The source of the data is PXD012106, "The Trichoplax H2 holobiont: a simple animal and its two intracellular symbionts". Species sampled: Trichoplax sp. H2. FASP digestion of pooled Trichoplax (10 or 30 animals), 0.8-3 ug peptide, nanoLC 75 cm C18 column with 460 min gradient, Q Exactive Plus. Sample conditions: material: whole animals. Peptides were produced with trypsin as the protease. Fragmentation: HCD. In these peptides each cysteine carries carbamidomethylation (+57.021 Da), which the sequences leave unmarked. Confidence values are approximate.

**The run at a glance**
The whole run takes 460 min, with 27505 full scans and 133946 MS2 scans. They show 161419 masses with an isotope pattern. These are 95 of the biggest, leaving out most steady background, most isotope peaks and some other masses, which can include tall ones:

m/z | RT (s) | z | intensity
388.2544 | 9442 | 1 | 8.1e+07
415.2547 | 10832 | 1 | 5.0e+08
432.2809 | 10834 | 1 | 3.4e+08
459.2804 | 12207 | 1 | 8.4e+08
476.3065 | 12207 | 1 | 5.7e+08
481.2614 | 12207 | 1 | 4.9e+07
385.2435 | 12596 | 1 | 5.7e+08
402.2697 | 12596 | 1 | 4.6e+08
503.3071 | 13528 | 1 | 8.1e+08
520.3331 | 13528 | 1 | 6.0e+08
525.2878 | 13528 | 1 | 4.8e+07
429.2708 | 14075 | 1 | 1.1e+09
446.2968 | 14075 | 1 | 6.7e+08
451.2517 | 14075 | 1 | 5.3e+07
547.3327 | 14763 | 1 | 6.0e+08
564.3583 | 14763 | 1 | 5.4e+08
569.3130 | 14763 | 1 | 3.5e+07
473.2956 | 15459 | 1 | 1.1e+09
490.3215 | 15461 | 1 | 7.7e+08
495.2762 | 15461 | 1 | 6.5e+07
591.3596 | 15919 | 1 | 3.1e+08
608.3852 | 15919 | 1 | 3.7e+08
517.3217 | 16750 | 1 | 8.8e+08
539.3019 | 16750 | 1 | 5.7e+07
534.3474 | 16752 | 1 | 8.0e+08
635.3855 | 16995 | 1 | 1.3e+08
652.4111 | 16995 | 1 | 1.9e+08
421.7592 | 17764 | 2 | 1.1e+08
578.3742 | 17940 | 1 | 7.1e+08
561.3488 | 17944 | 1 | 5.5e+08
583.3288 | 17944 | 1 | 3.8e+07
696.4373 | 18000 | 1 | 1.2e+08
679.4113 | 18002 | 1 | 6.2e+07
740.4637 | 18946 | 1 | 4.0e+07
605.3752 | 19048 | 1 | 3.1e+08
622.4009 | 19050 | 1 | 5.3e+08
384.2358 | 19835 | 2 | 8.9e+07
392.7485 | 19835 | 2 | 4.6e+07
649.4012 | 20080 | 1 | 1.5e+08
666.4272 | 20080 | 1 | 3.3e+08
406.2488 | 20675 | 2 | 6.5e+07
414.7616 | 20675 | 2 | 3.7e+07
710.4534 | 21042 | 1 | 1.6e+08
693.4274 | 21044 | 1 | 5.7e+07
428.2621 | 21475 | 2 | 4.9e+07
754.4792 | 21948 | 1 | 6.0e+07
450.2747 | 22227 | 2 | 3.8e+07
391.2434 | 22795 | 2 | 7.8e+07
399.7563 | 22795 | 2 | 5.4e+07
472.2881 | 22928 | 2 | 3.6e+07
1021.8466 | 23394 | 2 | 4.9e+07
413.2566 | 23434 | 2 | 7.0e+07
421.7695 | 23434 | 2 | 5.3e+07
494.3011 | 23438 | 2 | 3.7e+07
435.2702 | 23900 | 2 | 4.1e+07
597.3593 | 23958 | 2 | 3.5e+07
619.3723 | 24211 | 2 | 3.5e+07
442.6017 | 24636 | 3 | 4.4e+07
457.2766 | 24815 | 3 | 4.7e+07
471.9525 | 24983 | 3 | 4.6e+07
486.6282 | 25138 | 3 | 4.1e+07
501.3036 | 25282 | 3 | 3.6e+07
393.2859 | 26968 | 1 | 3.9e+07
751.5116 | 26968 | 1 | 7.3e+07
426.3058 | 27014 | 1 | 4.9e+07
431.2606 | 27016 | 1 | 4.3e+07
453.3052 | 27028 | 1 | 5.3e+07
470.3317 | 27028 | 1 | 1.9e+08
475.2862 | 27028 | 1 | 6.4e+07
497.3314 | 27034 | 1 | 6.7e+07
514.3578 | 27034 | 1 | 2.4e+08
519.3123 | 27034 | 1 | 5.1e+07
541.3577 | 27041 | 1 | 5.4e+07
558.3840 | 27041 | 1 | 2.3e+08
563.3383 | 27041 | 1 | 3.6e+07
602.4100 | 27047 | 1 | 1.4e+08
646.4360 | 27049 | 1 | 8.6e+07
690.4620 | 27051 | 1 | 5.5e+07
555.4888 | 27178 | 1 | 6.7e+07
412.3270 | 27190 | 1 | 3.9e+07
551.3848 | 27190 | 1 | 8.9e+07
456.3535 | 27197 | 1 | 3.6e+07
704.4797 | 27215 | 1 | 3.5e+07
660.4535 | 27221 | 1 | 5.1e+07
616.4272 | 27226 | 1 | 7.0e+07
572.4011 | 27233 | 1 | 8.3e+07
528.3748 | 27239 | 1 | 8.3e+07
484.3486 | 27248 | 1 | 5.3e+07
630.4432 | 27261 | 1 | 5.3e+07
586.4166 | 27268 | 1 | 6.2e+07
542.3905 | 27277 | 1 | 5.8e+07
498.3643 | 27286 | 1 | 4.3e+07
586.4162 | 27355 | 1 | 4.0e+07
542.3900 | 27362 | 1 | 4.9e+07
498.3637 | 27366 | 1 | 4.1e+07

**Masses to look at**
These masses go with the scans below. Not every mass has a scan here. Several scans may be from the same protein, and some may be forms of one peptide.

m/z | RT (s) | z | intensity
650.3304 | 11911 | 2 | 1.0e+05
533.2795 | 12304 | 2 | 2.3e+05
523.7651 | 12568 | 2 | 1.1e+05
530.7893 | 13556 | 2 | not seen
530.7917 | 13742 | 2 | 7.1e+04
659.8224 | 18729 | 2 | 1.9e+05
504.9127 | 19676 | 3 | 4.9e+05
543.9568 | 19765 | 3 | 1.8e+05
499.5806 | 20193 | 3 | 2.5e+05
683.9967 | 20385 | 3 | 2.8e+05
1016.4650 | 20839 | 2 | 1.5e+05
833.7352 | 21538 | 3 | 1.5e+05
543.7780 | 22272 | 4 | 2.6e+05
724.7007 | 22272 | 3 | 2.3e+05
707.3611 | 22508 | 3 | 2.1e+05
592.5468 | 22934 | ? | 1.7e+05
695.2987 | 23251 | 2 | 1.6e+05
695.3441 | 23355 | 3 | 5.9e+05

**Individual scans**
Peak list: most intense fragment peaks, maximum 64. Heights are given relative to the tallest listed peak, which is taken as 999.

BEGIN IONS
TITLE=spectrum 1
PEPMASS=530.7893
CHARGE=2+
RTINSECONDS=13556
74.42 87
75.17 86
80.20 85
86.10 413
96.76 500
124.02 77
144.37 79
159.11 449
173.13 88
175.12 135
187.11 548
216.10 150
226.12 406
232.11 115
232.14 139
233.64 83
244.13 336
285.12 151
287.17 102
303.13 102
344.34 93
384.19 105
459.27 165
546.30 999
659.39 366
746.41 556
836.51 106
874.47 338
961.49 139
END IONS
Labelled peaks:
86.10: immonium L/I
159.11: a2
175.12: y1
187.11: b2
216.10: int. SGA
226.12: b3-H2O
232.14: y2
244.13: b3
303.13: int. SGAS
384.19: b5-H2O
459.27: y4
546.30: y5
659.39: y6
746.41: y7
874.47: y9
Suggested sequence: VSGASISVQGR 99%
From: Peptidase M14 domain-containing protein (TRIADDRAFT_35864, B3RVR7, Trichoplax adhaerens)

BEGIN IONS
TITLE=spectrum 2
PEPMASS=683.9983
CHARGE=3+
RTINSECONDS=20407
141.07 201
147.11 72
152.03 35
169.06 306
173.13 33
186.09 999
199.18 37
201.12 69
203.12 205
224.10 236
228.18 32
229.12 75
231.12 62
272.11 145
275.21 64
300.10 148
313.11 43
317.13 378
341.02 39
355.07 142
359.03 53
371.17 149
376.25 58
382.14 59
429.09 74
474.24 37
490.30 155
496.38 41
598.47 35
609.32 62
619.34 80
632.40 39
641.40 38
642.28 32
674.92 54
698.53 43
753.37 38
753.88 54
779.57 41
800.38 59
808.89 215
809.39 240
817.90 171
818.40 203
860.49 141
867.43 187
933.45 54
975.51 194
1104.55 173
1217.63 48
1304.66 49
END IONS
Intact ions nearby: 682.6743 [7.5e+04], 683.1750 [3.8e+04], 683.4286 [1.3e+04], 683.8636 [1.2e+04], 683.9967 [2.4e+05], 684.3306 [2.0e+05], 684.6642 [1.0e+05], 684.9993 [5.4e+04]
Labelled peaks:
147.11: y1
169.06: b2-NH3
173.13: int. SL-CO
186.09: b2
201.12: int. SL
203.12: int. MV-CO
229.12: int. VE
231.12: int. MV
275.21: y2
300.10: b3-NH3
317.13: b3
376.25: y3
490.30: y4
609.32: y10(2+)
619.34: y5
753.37: y14(2+)
808.89: y15-H2O(2+)
809.39: y15-NH3(2+)
817.90: y15(2+)
818.40: y15(2+) M+1
860.49: y7
867.43: y16(2+)
975.51: y8
1104.55: y9
1217.63: y10
1304.66: y11
Suggested sequence: ANMVEGSGSLEDQLENTKK 99%
From: SH3 domain-containing protein (TRIADDRAFT_59818, B3S6I6, Trichoplax adhaerens)

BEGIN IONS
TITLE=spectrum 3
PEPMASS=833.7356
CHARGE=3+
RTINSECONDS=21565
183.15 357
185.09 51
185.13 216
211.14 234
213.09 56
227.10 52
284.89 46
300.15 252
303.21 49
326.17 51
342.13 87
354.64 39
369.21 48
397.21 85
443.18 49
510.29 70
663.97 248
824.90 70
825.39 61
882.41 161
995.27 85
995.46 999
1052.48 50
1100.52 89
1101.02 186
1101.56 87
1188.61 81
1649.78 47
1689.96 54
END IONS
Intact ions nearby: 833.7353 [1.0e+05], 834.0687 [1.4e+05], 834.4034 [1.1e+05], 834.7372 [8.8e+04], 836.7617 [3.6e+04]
Labelled peaks:
183.15: int. PL-CO
185.09: int. DP-CO
185.13: b2
211.14: int. PL
213.09: int. DP
227.10: int. PE
300.15: b3
303.21: y2
326.17: int. DPL
342.13: int. PED
369.21: a4
397.21: b4
443.18: int. PEDT
510.29: b5
824.90: y14(2+)
882.41: y15(2+)
995.46: y17(2+)
1100.52: y19(2+)
1101.02: y19(2+) M+1
1101.56: y9
1188.61: y10
Suggested sequence: IADPLPEDTTEESGPLCEEIRK 90%
From: FERM domain-containing protein (TRIADDRAFT_55017, B3RQK0, Trichoplax adhaerens)

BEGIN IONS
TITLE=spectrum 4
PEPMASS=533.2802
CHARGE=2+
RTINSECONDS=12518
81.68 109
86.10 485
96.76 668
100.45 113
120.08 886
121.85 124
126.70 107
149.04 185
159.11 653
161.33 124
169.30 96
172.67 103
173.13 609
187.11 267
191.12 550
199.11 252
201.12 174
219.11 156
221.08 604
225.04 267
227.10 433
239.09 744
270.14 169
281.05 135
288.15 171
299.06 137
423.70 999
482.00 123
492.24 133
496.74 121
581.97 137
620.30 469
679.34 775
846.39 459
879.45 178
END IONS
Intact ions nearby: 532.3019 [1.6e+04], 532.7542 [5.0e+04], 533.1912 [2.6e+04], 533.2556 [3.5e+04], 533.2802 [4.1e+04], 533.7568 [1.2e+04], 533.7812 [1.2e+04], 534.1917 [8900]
Labelled peaks:
159.11: a2
187.11: b2
270.14: b3-H2O
288.15: b3
679.34: y7
879.45: y9
Suggested sequence: SVTVSSSGVSR 90%
From: Peptidase M14 domain-containing protein (TRIADDRAFT_35864, B3RVR7, Trichoplax adhaerens)

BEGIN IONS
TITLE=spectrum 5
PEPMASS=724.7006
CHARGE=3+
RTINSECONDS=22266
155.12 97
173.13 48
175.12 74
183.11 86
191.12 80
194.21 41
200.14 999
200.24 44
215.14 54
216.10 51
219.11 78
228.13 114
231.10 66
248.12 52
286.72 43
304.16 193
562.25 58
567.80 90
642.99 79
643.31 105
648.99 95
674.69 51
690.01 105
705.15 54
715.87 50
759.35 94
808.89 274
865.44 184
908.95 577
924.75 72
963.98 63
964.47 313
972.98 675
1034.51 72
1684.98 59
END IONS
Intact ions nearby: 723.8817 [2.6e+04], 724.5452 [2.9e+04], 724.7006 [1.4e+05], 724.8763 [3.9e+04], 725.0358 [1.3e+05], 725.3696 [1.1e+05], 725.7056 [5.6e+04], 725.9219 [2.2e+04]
Labelled peaks:
175.12: y1
200.14: a2
216.10: int. QS
228.13: b2
304.16: y2
562.25: y4
648.99: y17(3+)
759.35: y13(2+)
808.89: y14(2+)
865.44: y15(2+)
908.95: y16(2+)
963.98: y17-H2O(2+)
964.47: y17-NH3(2+)
972.98: y17(2+)
Suggested sequence: NIQSIVAERDGDLAKEEER 90%
From: SH3 domain-containing protein (TRIADDRAFT_59818, B3S6I6, Trichoplax adhaerens)

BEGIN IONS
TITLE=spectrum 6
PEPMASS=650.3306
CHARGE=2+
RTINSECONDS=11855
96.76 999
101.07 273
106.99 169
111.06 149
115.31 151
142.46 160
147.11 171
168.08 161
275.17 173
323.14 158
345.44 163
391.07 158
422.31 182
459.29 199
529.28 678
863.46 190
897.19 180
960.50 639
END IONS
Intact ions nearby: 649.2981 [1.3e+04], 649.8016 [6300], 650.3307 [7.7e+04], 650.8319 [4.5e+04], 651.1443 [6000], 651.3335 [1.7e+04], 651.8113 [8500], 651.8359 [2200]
Labelled peaks:
101.07: a1
147.11: y1
168.08: b2-H2O
275.17: y2
323.14: b4-NH3
459.29: y4
529.28: y10(2+)
960.50: y9
Suggested sequence: QGGPPTTSDAIQK 99%
From: Charged multivesicular body protein 4b (TRIADDRAFT_37535, B3RV79, Trichoplax adhaerens)

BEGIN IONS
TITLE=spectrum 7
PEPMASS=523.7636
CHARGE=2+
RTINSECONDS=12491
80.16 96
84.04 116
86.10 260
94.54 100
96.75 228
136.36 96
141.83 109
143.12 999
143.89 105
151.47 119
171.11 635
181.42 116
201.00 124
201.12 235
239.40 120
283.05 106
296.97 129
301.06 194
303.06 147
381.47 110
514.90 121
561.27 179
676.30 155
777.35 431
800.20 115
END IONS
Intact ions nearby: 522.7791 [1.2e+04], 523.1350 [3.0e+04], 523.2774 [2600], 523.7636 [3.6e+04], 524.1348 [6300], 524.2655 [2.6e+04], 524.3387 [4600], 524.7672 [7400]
Labelled peaks:
84.04: immonium Q-NH3
86.10: immonium L/I
143.12: a2
171.11: b2
201.12: int. VT
561.27: y5
676.30: y6
777.35: y7
Suggested sequence: GIVTDNQGSR 90%
From: Peptidase M14 domain-containing protein (TRIADDRAFT_35864, B3RVR7, Trichoplax adhaerens)

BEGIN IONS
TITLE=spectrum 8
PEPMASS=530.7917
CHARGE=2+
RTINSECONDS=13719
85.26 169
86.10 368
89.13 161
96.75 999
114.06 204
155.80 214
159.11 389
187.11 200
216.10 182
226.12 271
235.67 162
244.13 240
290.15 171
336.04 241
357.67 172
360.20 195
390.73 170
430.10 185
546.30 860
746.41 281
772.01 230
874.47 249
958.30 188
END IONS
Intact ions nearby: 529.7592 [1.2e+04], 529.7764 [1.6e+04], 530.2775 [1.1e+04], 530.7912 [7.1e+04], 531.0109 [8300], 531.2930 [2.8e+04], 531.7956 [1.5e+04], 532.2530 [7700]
The same precursor as scan 1, but 3 min later. The peaks in common include that scan's b2, b3, y5, y7 and y9.
Labelled peaks:
86.10: immonium L/I
159.11: a2
187.11: b2
216.10: int. SGA
226.12: b3-H2O
244.13: b3
360.20: y3
546.30: y5
746.41: y7
874.47: y9
Suggested sequence: VSGASISVQGR 99%
From: Peptidase M14 domain-containing protein (TRIADDRAFT_35864, B3RVR7, Trichoplax adhaerens)

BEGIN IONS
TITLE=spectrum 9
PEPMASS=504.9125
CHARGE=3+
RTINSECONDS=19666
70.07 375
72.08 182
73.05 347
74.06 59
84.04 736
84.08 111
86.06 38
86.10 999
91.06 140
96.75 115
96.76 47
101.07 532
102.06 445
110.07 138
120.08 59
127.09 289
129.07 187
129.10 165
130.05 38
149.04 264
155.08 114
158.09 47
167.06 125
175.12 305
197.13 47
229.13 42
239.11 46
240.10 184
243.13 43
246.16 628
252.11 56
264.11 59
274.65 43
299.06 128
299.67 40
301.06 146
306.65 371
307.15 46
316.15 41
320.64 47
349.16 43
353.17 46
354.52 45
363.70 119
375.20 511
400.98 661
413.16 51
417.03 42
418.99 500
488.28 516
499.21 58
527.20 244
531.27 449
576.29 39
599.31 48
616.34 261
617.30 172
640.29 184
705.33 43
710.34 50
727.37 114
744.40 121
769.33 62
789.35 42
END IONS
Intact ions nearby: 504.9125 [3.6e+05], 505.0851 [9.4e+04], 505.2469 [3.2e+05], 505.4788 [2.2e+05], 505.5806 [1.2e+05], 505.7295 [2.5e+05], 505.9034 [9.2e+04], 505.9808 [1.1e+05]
Labelled peaks:
84.04: immonium E-H2O
86.10: immonium L/I
101.07: immonium Q
102.06: immonium E
110.07: immonium H
158.09: y1-NH3
175.12: y1
229.13: y2-NH3
246.16: y2
264.11: b4(2+)
299.67: y5-H2O(2+)
320.64: b5(2+)
349.16: b3-CH4SO
363.70: y6-H2O(2+)
375.20: y3
413.16: b3
488.28: y4
499.21: a4
527.20: b4
599.31: y5-NH3
616.34: y5
640.29: b5
705.33: b6-CH4SO
727.37: y6-NH3
744.40: y6
769.33: b6
Suggested sequence: M[Oxidation]QHNLEQQIEAR 99%
From: SH3 domain-containing protein (TRIADDRAFT_59818, B3S6I6, Trichoplax adhaerens)

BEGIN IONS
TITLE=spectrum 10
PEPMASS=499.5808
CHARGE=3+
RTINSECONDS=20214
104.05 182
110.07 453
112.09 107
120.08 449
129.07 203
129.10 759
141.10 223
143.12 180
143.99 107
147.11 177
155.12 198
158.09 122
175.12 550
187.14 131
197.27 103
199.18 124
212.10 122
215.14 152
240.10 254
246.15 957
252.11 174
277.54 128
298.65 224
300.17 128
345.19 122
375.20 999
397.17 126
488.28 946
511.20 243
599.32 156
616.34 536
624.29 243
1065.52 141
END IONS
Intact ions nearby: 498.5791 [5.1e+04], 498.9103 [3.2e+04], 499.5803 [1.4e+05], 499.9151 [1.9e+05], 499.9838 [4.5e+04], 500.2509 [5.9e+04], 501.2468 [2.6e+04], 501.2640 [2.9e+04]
Compared with scan 9, this peptide measures about 16.00 Da lighter. The peaks in common include scan 9's y1, y2, y3, y4 and y5. Moved by the same mass: scan 9's b3 to 397.17, b4 to 511.20, b5 to 624.29.
Labelled peaks:
104.05: immonium M
110.07: immonium H
112.09: immonium R-NH3
158.09: y1-NH3
175.12: y1
246.15: y2
252.11: int. HN
375.20: y3
397.17: b3
488.28: y4
511.20: b4
599.32: y5-NH3
616.34: y5
624.29: b5
Suggested sequence: MQHNLEQQIEAR 99%
From: SH3 domain-containing protein (TRIADDRAFT_59818, B3S6I6, Trichoplax adhaerens)

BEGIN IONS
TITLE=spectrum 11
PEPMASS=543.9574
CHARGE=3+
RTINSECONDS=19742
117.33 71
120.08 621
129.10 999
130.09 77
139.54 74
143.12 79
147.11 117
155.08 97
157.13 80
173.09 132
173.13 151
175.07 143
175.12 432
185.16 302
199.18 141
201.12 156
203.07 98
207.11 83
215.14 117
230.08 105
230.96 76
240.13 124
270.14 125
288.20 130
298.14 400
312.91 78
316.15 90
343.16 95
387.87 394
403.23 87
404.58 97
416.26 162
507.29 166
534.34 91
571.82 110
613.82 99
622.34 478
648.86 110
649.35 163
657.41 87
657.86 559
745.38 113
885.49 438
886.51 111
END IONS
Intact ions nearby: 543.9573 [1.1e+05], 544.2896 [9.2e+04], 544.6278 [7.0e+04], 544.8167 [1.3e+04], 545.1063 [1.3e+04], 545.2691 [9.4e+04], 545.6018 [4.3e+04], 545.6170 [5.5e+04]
Labelled peaks:
155.08: int. AT-H2O
173.09: int. AT
173.13: int. SL-CO
175.07: a2
175.12: y1
201.12: int. SL
203.07: b2
288.20: y2
298.14: b3-H2O
316.15: b3
416.26: y3
507.29: y8(2+)
571.82: y9(2+)
613.82: y10-NH3(2+)
622.34: y10(2+)
648.86: y11-H2O(2+)
649.35: y11-NH3(2+)
657.41: y5
657.86: y11(2+)
745.38: b7
885.49: y7
Suggested sequence: DSLATEKNNLQQLR 99%
From: SH3 domain-containing protein (TRIADDRAFT_59818, B3S6I6, Trichoplax adhaerens)

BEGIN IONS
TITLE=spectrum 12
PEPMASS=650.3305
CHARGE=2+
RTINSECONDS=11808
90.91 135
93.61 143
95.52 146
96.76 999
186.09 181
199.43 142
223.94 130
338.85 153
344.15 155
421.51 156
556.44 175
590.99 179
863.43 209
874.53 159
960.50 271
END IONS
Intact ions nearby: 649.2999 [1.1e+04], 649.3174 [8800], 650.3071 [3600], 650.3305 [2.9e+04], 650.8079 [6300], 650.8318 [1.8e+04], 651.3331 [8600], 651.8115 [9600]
Labelled peaks:
186.09: b2
863.43: y8
960.50: y9
Suggested sequence: QGGPPTTSDAIQK 90%
From: Charged multivesicular body protein 4b (TRIADDRAFT_37535, B3RV79, Trichoplax adhaerens)

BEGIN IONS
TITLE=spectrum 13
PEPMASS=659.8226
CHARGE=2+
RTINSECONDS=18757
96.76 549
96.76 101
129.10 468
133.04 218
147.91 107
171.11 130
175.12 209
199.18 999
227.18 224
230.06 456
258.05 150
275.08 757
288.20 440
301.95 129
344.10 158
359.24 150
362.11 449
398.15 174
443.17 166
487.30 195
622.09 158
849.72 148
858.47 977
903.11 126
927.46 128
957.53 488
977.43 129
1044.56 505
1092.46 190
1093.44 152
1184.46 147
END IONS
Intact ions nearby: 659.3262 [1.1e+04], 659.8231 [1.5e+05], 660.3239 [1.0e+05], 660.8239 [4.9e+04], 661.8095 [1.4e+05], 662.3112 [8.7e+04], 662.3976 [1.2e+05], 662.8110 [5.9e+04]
Labelled peaks:
133.04: a1
175.12: y1
258.05: b2-NH3
275.08: b2
288.20: y2
344.10: b3-H2O
359.24: y3
362.11: b3
443.17: b4-H2O
487.30: y4
858.47: y7
957.53: y8
1044.56: y9
Suggested sequence: CNSVEEIQALR 99%
From: SH3 domain-containing protein (TRIADDRAFT_59818, B3S6I6, Trichoplax adhaerens)

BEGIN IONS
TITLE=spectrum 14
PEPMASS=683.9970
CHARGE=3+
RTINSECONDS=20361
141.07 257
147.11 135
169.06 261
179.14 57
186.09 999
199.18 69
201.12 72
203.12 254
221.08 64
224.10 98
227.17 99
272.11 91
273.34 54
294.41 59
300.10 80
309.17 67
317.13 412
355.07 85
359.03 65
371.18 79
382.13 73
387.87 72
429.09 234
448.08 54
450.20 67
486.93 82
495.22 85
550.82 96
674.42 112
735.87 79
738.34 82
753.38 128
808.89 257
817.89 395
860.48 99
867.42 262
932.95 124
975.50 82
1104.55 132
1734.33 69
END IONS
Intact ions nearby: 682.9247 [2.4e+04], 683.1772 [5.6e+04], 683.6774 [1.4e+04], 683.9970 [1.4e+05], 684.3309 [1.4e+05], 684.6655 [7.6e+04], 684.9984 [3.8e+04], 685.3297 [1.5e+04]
Same precursor as scan 2. The peaks in common include that scan's b3, y1, y7, y8, y9, y14(2+), y15(2+) and y16(2+).
Labelled peaks:
147.11: y1
169.06: b2-NH3
186.09: b2
201.12: int. SL
300.10: b3-NH3
317.13: b3
753.38: y14(2+)
808.89: y15-H2O(2+)
817.89: y15(2+)
860.48: y7
867.42: y16(2+)
932.95: y17(2+)
975.50: y8
1104.55: y9
Suggested sequence: ANMVEGSGSLEDQLENTKK 90%
From: SH3 domain-containing protein (TRIADDRAFT_59818, B3S6I6, Trichoplax adhaerens)

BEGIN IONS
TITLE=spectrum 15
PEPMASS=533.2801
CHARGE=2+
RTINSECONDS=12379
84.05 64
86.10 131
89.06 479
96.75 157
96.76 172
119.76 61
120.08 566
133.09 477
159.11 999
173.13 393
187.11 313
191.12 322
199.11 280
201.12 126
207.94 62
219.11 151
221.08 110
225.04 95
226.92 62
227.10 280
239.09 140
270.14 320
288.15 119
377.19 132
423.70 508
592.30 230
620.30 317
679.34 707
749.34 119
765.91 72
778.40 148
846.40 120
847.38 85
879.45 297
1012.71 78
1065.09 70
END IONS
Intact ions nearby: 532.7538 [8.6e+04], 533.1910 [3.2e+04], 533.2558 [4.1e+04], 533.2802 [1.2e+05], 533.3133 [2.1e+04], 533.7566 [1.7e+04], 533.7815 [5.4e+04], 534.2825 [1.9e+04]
Same precursor as scan 4, but 2 min earlier. Shared peaks include scan 4's b2, b3, y7 and y9.
Labelled peaks:
159.11: a2
187.11: b2
270.14: b3-H2O
288.15: b3
592.30: y6
679.34: y7
778.40: y8
879.45: y9
Suggested sequence: SVTVSSSGVSR 90%
From: Peptidase M14 domain-containing protein (TRIADDRAFT_35864, B3RVR7, Trichoplax adhaerens)

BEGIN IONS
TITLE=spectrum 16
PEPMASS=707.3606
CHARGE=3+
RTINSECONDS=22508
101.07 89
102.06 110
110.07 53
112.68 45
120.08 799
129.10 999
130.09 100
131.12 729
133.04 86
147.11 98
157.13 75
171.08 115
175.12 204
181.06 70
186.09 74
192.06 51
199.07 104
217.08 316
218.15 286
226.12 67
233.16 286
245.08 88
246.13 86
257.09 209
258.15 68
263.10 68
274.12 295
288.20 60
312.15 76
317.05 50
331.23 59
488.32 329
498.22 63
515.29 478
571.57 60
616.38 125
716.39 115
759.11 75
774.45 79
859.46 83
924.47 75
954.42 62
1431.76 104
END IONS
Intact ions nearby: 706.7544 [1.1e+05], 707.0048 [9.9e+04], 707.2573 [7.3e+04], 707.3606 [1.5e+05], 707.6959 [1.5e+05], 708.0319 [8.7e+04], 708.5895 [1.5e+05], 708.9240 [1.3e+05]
Labelled peaks:
101.07: immonium Q
102.06: immonium E
120.08: immonium F
129.10: y1-H2O
130.09: y1-NH3
133.04: immonium C(cam)
147.11: y1
218.15: y2
246.13: a2
274.12: b2
331.23: y3
498.22: int. PAEAE
716.39: y13(2+)
859.46: y16(2+)
1431.76: y13
Suggested sequence: LCEGQTPAEAEKNFLTIAK 90%
From: FERM domain-containing protein (TRIADDRAFT_55017, B3RQK0, Trichoplax adhaerens)

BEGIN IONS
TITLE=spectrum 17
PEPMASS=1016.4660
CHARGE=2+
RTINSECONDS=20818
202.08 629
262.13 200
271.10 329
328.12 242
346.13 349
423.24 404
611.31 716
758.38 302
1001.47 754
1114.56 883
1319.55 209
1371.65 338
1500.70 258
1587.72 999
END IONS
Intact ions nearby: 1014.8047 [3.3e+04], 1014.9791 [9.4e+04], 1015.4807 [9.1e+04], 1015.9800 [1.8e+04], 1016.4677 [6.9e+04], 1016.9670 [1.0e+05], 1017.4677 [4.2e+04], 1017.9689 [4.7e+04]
Labelled peaks:
202.08: b2
271.10: b3-H2O
328.12: b4-H2O
346.13: b4
423.24: y3
611.31: y5
758.38: y6
1001.47: y8
1114.56: y9
1371.65: y11
1500.70: y12
1587.72: y13
Suggested sequence: NSSGVSEEQLNEFSTTFR 99%
From: SH3 domain-containing protein (TRIADDRAFT_59818, B3S6I6, Trichoplax adhaerens)

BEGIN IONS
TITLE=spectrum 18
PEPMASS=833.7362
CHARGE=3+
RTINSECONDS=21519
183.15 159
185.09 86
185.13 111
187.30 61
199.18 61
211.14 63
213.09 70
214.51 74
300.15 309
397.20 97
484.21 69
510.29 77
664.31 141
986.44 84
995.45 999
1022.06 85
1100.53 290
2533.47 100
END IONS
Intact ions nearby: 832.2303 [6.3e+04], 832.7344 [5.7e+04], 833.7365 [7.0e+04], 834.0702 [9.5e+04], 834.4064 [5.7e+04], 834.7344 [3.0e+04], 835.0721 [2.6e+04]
The same precursor as scan 3. Recurring here: that scan's b2, b3, b4, b5, y17(2+) and y19(2+).
Labelled peaks:
183.15: int. PL-CO
185.09: int. DP-CO
185.13: b2
211.14: int. PL
213.09: int. DP
300.15: b3
397.20: b4
510.29: b5
986.44: y17-H2O(2+)
995.45: y17(2+)
1100.53: y19(2+)
Suggested sequence: IADPLPEDTTEESGPLCEEIRK 60%
From: FERM domain-containing protein (TRIADDRAFT_55017, B3RQK0, Trichoplax adhaerens), if the peptide is right

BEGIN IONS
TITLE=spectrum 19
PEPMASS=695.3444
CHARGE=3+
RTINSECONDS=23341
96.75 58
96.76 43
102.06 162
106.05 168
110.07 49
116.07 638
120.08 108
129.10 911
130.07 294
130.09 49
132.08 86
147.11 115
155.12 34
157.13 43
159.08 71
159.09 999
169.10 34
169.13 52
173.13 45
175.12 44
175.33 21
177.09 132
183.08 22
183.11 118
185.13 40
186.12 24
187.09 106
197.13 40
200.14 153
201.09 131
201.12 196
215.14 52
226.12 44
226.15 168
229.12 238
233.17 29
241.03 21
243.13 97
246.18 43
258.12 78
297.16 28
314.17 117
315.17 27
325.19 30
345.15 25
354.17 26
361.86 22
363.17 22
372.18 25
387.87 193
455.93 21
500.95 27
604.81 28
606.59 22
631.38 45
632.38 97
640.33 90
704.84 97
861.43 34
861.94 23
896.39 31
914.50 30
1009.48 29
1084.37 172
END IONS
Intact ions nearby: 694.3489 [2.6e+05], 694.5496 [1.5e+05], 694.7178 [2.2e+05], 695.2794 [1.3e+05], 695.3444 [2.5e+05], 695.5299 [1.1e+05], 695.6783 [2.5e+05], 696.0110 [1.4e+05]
Labelled peaks:
102.06: immonium E
106.05: y1
159.08: y2-H2O
159.09: immonium W
177.09: y2
183.11: b2-NH3
200.14: b2
314.17: int. ELA
345.15: y3-H2O
363.17: y3
604.81: b11(2+)
640.33: b12(2+)
704.84: b13(2+)
861.43: b16(2+)
Suggested sequence: AKPKPEADEELAELEAWAS 90%
From: Charged multivesicular body protein 4b (TRIADDRAFT_37535, B3RV79, Trichoplax adhaerens)

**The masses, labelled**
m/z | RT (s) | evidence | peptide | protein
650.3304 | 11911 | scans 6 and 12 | QGGPPTTSDAIQK | Charged multivesicular body protein 4b (B3RV79)
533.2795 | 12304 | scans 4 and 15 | SVTVSSSGVSR | Peptidase M14 domain-containing protein (B3RVR7)
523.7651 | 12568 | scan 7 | GIVTDNQGSR | Peptidase M14 domain-containing protein (B3RVR7)
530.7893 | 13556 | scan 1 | VSGASISVQGR | Peptidase M14 domain-containing protein (B3RVR7)
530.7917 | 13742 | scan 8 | VSGASISVQGR | Peptidase M14 domain-containing protein (B3RVR7)
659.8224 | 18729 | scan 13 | CNSVEEIQALR | SH3 domain-containing protein (B3S6I6)
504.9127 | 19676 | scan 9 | M[Oxidation]QHNLEQQIEAR | SH3 domain-containing protein (B3S6I6)
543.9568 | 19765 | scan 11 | DSLATEKNNLQQLR | SH3 domain-containing protein (B3S6I6)
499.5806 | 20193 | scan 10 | MQHNLEQQIEAR | SH3 domain-containing protein (B3S6I6)
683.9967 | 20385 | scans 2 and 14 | ANMVEGSGSLEDQLENTKK | SH3 domain-containing protein (B3S6I6)
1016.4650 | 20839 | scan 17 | NSSGVSEEQLNEFSTTFR | SH3 domain-containing protein (B3S6I6)
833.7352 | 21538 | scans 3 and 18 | IADPLPEDTTEESGPLCEEIRK | FERM domain-containing protein (B3RQK0)
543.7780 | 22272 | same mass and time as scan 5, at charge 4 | NIQSIVAERDGDLAKEEER | SH3 domain-containing protein (B3S6I6)
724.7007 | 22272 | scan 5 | NIQSIVAERDGDLAKEEER | SH3 domain-containing protein (B3S6I6)
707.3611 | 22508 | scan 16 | LCEGQTPAEAEKNFLTIAK | FERM domain-containing protein (B3RQK0)
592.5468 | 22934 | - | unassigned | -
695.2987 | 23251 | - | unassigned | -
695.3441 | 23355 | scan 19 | AKPKPEADEELAELEAWAS | Charged multivesicular body protein 4b (B3RV79)

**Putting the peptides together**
- Scans 1, 4, 7, 8 and 15: 3 peptides of Peptidase M14 domain-containing protein (TRIADDRAFT_35864, B3RVR7, Trichoplax adhaerens). These scans cover residues 289-309 and 345-355 of its 384 residues.
- Scans 2, 5, 9, 10, 11, 13, 14 and 17: 6 peptides of SH3 domain-containing protein (TRIADDRAFT_59818, B3S6I6, Trichoplax adhaerens). These scans cover residues 2066-2076, 2084-2097, 2127-2145, 2172-2190 and 2244-2273 of its 2413 residues.
- Scans 3 and 16: 2 peptides of FERM domain-containing protein (TRIADDRAFT_55017, B3RQK0, Trichoplax adhaerens). These scans cover residues 172-190 and 378-399 of its 527 residues. Scan 18 may belong here too.
- Scans 6, 12 and 19: 2 peptides of Charged multivesicular body protein 4b (TRIADDRAFT_37535, B3RV79, Trichoplax adhaerens). These scans cover residues 6-18 and 195-213 of its 213 residues.